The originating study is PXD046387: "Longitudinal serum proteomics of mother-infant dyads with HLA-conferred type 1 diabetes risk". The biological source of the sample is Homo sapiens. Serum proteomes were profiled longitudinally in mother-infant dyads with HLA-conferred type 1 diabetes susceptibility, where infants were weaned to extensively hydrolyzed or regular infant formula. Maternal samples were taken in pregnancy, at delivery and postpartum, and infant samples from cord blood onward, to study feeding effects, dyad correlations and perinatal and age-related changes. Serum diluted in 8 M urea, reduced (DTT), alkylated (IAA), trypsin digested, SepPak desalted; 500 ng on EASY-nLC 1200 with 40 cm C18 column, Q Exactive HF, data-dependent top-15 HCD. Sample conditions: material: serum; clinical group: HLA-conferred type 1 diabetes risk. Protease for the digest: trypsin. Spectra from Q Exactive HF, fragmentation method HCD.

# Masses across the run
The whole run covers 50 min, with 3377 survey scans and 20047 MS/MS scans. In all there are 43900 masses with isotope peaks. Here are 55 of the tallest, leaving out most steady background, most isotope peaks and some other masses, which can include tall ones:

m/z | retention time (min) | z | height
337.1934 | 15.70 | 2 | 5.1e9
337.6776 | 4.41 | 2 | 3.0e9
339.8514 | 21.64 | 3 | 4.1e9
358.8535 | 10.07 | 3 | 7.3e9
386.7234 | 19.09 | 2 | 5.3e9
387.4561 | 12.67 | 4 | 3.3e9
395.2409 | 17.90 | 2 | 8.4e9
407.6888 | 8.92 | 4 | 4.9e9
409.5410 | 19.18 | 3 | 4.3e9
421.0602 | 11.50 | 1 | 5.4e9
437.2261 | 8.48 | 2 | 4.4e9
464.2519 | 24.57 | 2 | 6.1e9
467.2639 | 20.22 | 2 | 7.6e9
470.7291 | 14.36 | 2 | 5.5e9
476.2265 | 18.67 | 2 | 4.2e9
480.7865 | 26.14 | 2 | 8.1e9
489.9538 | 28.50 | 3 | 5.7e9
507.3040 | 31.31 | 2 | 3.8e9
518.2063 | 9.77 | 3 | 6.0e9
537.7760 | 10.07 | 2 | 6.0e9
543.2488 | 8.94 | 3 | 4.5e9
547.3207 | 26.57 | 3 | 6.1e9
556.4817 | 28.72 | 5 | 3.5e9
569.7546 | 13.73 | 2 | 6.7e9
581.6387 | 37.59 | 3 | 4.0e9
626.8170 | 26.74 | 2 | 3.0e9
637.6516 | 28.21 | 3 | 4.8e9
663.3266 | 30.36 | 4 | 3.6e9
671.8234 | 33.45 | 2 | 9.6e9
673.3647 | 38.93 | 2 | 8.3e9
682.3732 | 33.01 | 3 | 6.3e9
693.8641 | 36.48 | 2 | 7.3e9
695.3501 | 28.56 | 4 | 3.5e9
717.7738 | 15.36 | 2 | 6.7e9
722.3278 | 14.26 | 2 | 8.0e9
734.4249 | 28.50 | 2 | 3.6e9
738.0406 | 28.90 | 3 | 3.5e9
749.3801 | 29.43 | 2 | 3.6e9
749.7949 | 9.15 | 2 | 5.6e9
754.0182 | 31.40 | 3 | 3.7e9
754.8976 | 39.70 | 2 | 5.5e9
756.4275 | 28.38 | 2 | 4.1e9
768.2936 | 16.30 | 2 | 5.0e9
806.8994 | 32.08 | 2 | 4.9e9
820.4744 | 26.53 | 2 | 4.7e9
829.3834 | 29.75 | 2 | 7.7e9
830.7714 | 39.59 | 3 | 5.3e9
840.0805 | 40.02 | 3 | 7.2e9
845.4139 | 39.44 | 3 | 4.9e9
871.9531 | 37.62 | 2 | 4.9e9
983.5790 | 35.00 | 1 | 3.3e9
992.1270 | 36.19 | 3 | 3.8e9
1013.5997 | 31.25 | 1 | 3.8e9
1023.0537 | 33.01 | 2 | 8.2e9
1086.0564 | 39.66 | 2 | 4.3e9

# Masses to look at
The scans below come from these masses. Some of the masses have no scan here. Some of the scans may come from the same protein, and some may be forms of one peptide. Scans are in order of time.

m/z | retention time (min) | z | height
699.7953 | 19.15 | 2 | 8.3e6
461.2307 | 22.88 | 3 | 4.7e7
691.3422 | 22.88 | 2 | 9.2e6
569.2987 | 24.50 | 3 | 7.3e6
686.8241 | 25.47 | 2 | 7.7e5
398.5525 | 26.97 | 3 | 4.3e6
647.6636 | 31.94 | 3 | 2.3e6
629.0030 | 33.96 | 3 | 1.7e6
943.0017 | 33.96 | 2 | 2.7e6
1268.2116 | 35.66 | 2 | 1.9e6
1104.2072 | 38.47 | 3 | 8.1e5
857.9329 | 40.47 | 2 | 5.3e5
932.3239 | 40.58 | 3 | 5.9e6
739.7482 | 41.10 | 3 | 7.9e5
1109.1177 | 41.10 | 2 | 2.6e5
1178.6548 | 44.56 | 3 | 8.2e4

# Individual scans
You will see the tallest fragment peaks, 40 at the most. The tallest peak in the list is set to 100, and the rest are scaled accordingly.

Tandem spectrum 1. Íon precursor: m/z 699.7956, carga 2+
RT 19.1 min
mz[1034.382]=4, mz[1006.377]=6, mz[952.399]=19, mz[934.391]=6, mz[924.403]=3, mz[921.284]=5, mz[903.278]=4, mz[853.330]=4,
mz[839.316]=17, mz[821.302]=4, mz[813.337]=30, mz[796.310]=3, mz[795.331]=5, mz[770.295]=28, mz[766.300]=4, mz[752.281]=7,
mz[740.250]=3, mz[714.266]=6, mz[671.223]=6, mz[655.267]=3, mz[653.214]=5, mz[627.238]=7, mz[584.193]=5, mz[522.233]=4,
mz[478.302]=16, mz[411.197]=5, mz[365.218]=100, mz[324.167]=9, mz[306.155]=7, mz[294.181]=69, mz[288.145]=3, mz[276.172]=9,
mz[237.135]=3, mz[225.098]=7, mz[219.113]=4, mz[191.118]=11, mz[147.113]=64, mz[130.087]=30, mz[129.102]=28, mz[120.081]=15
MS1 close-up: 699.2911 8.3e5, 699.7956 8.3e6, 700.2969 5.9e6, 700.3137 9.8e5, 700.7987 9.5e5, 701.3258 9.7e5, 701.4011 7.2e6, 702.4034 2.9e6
Explained peaks:
- y1, 147.113
- y2, 294.181
- y3, 365.218
- y4, 478.302
- b3, 324.167
- b4, 411.197
- b6, 655.267
- b7, 770.295
- b8, 921.284
- b9, 1034.382
- y1-H2O, 129.102
- y1-NH3, 130.087
- y2-H2O, 276.172
- b3-H2O, 306.155
- b5-H2O, 522.233
- b7-H2O, 752.281
- b8-H2O, 903.278
- a9, 1006.377
- AF-CO internal, 191.118
- AF internal, 219.113
- SH internal, 225.098
- Imm-F, 120.081
Possible sequences:
1) VSHSEDDC(+47.98)LAFK [probable]

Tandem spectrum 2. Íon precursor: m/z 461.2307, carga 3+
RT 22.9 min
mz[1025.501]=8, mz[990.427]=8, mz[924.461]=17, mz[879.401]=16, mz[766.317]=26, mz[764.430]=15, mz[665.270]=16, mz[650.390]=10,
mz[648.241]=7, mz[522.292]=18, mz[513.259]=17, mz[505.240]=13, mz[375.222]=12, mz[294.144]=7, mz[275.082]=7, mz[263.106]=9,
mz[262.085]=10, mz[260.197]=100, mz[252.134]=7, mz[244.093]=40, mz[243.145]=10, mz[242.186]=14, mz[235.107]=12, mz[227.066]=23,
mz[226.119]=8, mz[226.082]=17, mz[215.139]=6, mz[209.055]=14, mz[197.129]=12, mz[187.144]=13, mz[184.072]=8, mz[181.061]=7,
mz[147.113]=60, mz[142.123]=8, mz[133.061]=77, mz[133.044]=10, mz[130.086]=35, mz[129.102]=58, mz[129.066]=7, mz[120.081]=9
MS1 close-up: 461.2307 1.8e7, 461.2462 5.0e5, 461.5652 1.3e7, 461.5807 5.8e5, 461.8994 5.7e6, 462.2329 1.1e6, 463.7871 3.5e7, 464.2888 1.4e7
Explained peaks:
- y1, 147.113
- y2, 260.197
- y3, 375.222
- y4, 522.292
- y5, 650.390
- y6, 764.430
- y7, 924.461
- y8, 1025.501
- y8(2+), 513.259
- b2, 244.093
- y1-H2O, 129.102
- y1-NH3, 130.086
- y2-H2O, 242.186
- b2-H2O, 226.082
- b2-NH3, 227.066
- b8-NH3, 990.427
- LT-CO internal, 187.144
- LT-H2O internal, 197.129
- LT internal, 215.139
- NK internal, 243.145
- TC(+57.02) internal, 262.085
- C(+57.02)N internal, 275.082
- NKFD internal, 505.240
- Imm-F, 120.081
- Imm-C(cam), 133.044
Possible sequences:
1) DQLTC(+57.02)NKFDLK [secure]

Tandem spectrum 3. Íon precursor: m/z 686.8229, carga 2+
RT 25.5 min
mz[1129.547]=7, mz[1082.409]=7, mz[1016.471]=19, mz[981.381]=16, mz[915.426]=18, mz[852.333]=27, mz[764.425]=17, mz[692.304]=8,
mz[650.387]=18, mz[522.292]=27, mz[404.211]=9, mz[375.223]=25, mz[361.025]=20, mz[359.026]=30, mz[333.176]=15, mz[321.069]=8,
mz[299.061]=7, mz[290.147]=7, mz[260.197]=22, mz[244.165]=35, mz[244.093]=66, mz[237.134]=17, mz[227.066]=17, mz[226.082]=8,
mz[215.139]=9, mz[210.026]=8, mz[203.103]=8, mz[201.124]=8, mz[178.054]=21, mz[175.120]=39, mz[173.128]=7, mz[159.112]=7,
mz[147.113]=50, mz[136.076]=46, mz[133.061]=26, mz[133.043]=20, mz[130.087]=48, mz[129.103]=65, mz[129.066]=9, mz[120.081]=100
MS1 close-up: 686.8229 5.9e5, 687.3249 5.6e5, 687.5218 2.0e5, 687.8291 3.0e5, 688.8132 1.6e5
Relative to scan 2, this peptide measures about 9.04 Da lighter. Shared peaks include scan 2's b2, y1, y2, y3, y4, y5 and y6. Shifted by that mass: that scan's y7 to 915.426, y8 to 1016.471.
Explained peaks:
- y1, 147.113
- y2, 260.197
- y3, 375.223
- y4, 522.292
- y5, 650.387
- y6, 764.425
- y7, 915.426
- y8, 1016.471
- y9, 1129.547
- b2, 244.093
- y1-H2O, 129.103
- y1-NH3, 130.087
- b2-H2O, 226.082
- b2-NH3, 227.066
- LT internal, 215.139
- Imm-F, 120.081
Possible sequences:
1) DQLTC(+47.98)NKFDLK [probable]

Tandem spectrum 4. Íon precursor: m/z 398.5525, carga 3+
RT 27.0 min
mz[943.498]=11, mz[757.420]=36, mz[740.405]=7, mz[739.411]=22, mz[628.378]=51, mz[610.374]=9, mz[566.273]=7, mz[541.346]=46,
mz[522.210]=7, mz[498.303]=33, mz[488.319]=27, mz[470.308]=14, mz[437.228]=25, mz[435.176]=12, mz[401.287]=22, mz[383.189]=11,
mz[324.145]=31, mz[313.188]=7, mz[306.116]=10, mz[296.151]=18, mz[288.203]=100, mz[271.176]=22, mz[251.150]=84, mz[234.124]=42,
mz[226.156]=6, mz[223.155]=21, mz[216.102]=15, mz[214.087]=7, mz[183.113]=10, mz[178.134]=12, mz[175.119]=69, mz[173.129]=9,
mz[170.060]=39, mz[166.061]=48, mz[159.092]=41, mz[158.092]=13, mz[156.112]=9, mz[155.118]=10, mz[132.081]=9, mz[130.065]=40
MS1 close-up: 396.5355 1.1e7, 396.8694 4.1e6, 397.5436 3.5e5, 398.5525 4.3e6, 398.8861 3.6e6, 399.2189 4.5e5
Explained peaks:
- y1, 175.119
- y2, 288.203
- y3, 401.287
- y4, 470.308
- y5, 541.346
- y5(2+), 271.176
- y6, 628.378
- y7, 757.420
- y8, 943.498
- b2, 251.150
- b3, 437.228
- b4, 566.273
- y1-NH3, 158.092
- y7-H2O, 739.411
- a2, 223.155
- S(-18.01)L-CO internal, 155.118
- S(-18.01)L internal, 183.113
- HW-CO internal, 296.151
- HW internal, 324.145
- Imm-W, 159.092
Possible sequences:
1) IHWESAS(-18.01)LLR [uncertain]
2) IHWES(-18.01)ASLLR [outside chance]
These differ only in where the modification sits.

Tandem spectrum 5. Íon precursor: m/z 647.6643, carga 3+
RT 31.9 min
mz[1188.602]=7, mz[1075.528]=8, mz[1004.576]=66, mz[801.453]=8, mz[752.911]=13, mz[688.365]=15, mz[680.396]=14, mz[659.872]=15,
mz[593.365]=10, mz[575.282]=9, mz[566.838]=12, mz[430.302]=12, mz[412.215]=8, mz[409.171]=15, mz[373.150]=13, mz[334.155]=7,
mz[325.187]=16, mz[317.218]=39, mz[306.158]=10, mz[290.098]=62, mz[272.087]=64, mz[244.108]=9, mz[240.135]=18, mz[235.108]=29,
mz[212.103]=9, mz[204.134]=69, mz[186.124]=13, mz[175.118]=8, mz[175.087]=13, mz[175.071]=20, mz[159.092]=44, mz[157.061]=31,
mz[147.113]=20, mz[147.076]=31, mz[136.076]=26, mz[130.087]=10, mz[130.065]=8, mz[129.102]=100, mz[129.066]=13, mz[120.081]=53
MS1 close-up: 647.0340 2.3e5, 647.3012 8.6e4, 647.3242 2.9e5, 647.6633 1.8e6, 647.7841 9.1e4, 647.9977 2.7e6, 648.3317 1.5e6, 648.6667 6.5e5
Explained peaks:
- y1, 147.113
- y2, 204.134
- y3, 317.218
- y4, 430.302
- y5, 593.365
- y6, 680.396
- y9, 1004.576
- y10(2+), 566.838
- y12(2+), 659.872
- y13(2+), 752.911
- b2, 175.071
- b3, 290.098
- y1-H2O, 129.102
- y1-NH3, 130.087
- y2-H2O, 186.124
- b2-H2O, 157.061
- b3-H2O, 272.087
- a2, 147.076
- PN internal, 212.103
- WG internal, 244.108
- FW-CO internal, 306.158
- PNL internal, 325.187
- FW internal, 334.155
- WGE internal, 373.150
- GEKP internal, 412.215
- PNLSY internal, 575.282
- PNLSYI internal, 688.365
- Imm-F, 120.081
- Imm-Y, 136.076
- Imm-W, 159.092
Possible sequences:
1) SSDFWGEKPNLSYIIGK [secure]

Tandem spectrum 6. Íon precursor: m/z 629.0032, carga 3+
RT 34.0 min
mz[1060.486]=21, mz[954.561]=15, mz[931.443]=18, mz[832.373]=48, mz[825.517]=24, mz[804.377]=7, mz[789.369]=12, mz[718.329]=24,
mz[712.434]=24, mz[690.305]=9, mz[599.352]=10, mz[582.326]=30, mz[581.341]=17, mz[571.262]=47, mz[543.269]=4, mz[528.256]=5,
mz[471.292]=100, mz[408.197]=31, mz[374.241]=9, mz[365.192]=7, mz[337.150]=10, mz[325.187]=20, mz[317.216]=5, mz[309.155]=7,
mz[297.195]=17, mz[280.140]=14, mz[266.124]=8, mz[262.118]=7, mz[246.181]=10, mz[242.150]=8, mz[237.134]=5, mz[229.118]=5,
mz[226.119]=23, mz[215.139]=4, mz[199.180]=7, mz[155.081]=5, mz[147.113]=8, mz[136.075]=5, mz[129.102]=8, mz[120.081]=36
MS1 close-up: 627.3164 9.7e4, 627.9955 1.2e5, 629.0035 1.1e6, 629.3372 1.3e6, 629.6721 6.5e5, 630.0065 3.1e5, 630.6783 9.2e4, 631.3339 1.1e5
Explained peaks:
- y1, 147.113
- y2, 246.181
- y3, 317.216
- y4, 374.241
- y5, 471.292
- y6, 599.352
- y7, 712.434
- y8, 825.517
- y9, 954.561
- b2, 280.140
- b3, 408.197
- b4, 571.262
- b5, 718.329
- b6, 832.373
- b7, 931.443
- b8, 1060.486
- y1-H2O, 129.102
- y6-NH3, 582.326
- a4, 543.269
- a6, 804.377
- PG internal, 155.081
- QP internal, 226.119
- VE internal, 229.118
- IQ internal, 242.150
- FN internal, 262.118
- HQ internal, 266.124
- PGAV internal, 325.187
- Imm-F, 120.081
- Imm-Y, 136.075
Possible sequences:
1) (+43.01)-VHQYFNVELIQPGAVK [probable]

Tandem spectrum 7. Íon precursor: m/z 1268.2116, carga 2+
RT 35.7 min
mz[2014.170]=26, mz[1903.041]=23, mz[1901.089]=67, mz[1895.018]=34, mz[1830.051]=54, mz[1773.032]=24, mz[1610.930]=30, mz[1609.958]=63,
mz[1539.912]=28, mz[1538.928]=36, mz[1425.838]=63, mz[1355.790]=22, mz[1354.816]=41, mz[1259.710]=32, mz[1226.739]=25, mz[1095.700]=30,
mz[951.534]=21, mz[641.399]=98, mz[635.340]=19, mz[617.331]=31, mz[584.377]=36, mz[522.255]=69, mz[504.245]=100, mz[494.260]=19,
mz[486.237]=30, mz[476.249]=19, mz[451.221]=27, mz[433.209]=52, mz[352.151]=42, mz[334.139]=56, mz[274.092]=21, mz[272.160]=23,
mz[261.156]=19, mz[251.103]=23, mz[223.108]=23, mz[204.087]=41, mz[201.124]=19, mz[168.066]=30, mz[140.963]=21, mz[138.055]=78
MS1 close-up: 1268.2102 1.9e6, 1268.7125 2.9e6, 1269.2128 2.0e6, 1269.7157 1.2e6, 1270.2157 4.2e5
Explained peaks:
- y2, 261.156
- y5, 584.377
- y6, 641.399
- y10, 1095.700
- y11, 1226.739
- y12, 1354.816
- y13, 1425.838
- y14, 1538.928
- y15, 1609.958
- y16, 1773.032
- y17, 1830.051
- y18, 1901.089
- y19, 2014.170
- b2, 251.103
- b3, 352.151
- b4, 451.221
- b5, 522.255
- b6, 635.340
- b18, 1895.018
- b3-H2O, 334.139
- b4-H2O, 433.209
- b5-H2O, 504.245
- b6-H2O, 617.331
- a2, 223.108
- a5, 494.260
- prec-NH3(2+), 1259.710
- TV internal, 201.124
- TVA internal, 272.160
Possible sequences:
1) SYTVAIAGYALAQMGRLKGPLLNK [secure]

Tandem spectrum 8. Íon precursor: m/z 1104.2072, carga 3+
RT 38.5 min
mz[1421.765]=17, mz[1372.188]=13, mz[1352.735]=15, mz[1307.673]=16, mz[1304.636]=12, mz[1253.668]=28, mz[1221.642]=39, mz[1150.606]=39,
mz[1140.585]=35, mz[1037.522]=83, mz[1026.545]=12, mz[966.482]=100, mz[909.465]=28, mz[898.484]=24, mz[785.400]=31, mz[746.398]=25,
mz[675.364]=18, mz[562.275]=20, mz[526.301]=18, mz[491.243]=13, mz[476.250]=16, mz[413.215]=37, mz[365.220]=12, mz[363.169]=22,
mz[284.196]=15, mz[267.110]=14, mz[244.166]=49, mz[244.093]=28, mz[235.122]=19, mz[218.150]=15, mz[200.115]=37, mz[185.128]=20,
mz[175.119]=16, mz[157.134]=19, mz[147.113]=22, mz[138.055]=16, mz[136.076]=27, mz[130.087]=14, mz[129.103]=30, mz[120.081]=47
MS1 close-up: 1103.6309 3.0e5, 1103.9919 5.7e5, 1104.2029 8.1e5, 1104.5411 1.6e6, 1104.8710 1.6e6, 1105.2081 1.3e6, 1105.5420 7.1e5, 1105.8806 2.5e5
Explained peaks:
- y1, 175.119
- y4, 491.243
- y5, 562.275
- y6, 675.364
- y7, 746.398
- y8, 909.465
- y9, 966.482
- y10, 1037.522
- y11, 1150.606
- y12, 1221.642
- y14, 1421.765
- b3, 244.093
- y19-NH3(2+), 1026.545
- AI-CO internal, 157.134
- AI internal, 185.128
- VAI internal, 284.196
- AGYA internal, 363.169
- Imm-F, 120.081
- Imm-Y, 136.076
Possible sequences:
1) AGDFLEANYM(+15.99)NLQRSYTVAIAGYALAQMGR [probable]

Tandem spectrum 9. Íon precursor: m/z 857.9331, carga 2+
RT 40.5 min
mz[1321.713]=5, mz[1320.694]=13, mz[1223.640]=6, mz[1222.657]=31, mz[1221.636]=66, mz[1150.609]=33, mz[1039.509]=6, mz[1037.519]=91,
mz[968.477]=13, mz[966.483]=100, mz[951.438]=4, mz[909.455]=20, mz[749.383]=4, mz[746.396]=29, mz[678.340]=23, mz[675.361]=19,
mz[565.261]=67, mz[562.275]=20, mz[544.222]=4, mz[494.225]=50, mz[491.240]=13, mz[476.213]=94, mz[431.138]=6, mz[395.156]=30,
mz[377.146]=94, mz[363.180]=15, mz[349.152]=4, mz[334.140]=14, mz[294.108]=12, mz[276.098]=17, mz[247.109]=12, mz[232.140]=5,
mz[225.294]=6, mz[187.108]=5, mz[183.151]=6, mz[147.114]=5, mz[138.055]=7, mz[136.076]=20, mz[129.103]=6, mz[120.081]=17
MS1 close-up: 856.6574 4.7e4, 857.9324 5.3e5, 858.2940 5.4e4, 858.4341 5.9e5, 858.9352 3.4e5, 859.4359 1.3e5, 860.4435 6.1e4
Against scan 8, the neutral mass is about 1595.75 Da lighter. Shared peaks include scan 8's y5, y6, y7, y8, y9, y10, y11 and y12.
Explained peaks:
- y2, 232.140
- y3, 363.180
- y4, 491.240
- y5, 562.275
- y6, 675.361
- y7, 746.396
- y8, 909.455
- y9, 966.483
- y10, 1037.519
- y11, 1150.609
- y12, 1221.636
- y13, 1320.694
- b2, 294.108
- b3, 395.156
- b4, 494.225
- b5, 565.261
- b6, 678.340
- b7, 749.383
- b2-H2O, 276.098
- b3-H2O, 377.146
- b4-H2O, 476.213
- Imm-Y, 136.076
Possible sequences:
1) (+43.01)-SYTVAIAGYALAQMGR [probable]

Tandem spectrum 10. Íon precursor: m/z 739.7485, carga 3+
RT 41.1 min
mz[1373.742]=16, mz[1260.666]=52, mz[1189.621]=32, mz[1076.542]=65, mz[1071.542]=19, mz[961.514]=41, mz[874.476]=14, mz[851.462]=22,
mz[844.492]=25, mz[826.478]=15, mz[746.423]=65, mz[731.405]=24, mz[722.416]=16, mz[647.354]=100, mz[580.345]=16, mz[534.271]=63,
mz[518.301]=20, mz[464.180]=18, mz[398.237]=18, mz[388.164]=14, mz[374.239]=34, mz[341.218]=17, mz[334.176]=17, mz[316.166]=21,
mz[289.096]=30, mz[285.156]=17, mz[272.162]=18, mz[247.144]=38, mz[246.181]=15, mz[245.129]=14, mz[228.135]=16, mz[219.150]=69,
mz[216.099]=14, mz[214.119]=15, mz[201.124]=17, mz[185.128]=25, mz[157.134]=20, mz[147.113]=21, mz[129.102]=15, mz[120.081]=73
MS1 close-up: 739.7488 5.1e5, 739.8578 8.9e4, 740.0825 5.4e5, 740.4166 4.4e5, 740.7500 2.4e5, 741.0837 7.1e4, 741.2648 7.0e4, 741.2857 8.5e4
Explained peaks:
- y1, 147.113
- y2, 246.181
- y4, 374.239
- y5, 534.271
- y6, 647.354
- y7, 746.423
- y8, 874.476
- y9, 961.514
- y10, 1076.542
- y11, 1189.621
- y12, 1260.666
- y13, 1373.742
- b2, 247.144
- b3, 334.176
- b5, 518.301
- b7, 731.405
- b8, 844.492
- y1-H2O, 129.102
- b3-H2O, 316.166
- b8-H2O, 826.478
- a2, 219.150
- LA-CO internal, 157.134
- LA internal, 185.128
- SL internal, 201.124
- VN internal, 214.119
- SQ internal, 216.099
- NL internal, 228.135
- SLA internal, 272.162
- AVN internal, 285.156
- C(+57.02)GA internal, 289.096
- NLI internal, 341.218
- C(+57.02)GAV internal, 388.164
- LAVN internal, 398.237
- Imm-F, 120.081
Possible sequences:
1) VFSLAVNLIAIDSQVLC(+57.02)GAVK [secure]

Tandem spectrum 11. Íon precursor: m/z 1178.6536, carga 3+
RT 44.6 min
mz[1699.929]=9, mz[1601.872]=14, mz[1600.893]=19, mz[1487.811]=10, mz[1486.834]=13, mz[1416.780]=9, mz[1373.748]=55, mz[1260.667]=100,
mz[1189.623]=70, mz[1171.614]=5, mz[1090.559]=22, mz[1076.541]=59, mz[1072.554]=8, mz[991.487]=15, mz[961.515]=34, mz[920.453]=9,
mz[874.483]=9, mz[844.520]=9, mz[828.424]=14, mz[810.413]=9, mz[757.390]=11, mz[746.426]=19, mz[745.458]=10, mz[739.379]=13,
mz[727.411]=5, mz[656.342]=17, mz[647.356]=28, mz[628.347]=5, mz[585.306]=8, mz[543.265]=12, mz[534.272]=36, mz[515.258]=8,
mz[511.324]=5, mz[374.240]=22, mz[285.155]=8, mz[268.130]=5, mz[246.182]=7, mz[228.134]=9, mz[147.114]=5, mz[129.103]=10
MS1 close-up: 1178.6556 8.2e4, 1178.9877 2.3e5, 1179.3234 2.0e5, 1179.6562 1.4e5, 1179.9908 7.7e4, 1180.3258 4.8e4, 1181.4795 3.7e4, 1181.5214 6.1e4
Compared with scan 10, the neutral mass is about 1316.72 Da heavier. Recurring here: scan 10's y5, y6, y7, y8, y9, y10, y12 and y13.
Explained peaks:
- y1, 147.114
- y2, 246.182
- y4, 374.240
- y5, 534.272
- y6, 647.356
- y7, 746.426
- y8, 874.483
- y9, 961.515
- y10, 1076.541
- y12, 1260.667
- y13, 1373.748
- y14, 1486.834
- y15, 1600.893
- y16, 1699.929
- b6, 656.342
- b7, 757.390
- b8, 828.424
- b9, 991.487
- b10, 1090.559
- b11, 1189.623
- b13, 1416.780
- y1-H2O, 129.103
- b7-H2O, 739.379
- b8-H2O, 810.413
- b10-H2O, 1072.554
- b11-H2O, 1171.614
- a3, 228.134
- a6, 628.347
- AVN internal, 285.155
- PSTWL internal, 585.306
Possible sequences:
1) APSTWLTAYVVKVFSLAVNLIAIDSQVLC(+57.02)GAVK [secure]

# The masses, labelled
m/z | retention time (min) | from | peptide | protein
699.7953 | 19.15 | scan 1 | VSHSEDDC(+47.98)LAFK | C3
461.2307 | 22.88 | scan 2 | DQLTC(+57.02)NKFDLK | C3
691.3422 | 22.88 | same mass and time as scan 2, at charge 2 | DQLTC(+57.02)NKFDLK | C3
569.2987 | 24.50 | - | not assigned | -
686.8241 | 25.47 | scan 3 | DQLTC(+47.98)NKFDLK | C3
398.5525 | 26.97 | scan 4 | IHWESAS(-18.01)LLR (site uncertain) | C3
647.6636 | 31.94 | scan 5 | SSDFWGEKPNLSYIIGK | C3
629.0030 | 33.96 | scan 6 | (+43.01)-VHQYFNVELIQPGAVK | C3
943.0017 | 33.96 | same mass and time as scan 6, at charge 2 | (+43.01)-VHQYFNVELIQPGAVK | C3
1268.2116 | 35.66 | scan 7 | SYTVAIAGYALAQMGRLKGPLLNK | C3
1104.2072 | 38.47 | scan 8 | AGDFLEANYM(+15.99)NLQRSYTVAIAGYALAQMGR | C3
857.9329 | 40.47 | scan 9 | (+43.01)-SYTVAIAGYALAQMGR | C3
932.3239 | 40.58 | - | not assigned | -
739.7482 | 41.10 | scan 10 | VFSLAVNLIAIDSQVLC(+57.02)GAVK | C3
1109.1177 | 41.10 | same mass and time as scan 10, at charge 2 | VFSLAVNLIAIDSQVLC(+57.02)GAVK | C3
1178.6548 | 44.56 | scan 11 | APSTWLTAYVVKVFSLAVNLIAIDSQVLC(+57.02)GAVK | C3

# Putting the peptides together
- Scans 1, 2, 3, 4, 5, 6, 7, 8, 9, 10 and 11: 10 peptides of Complement C3 (C3, P01024). These scans cover residues 1073-1105, 1172-1209, 1311-1320, 1354-1364, 1451-1478 and 1608-1624 of its 1663 residues.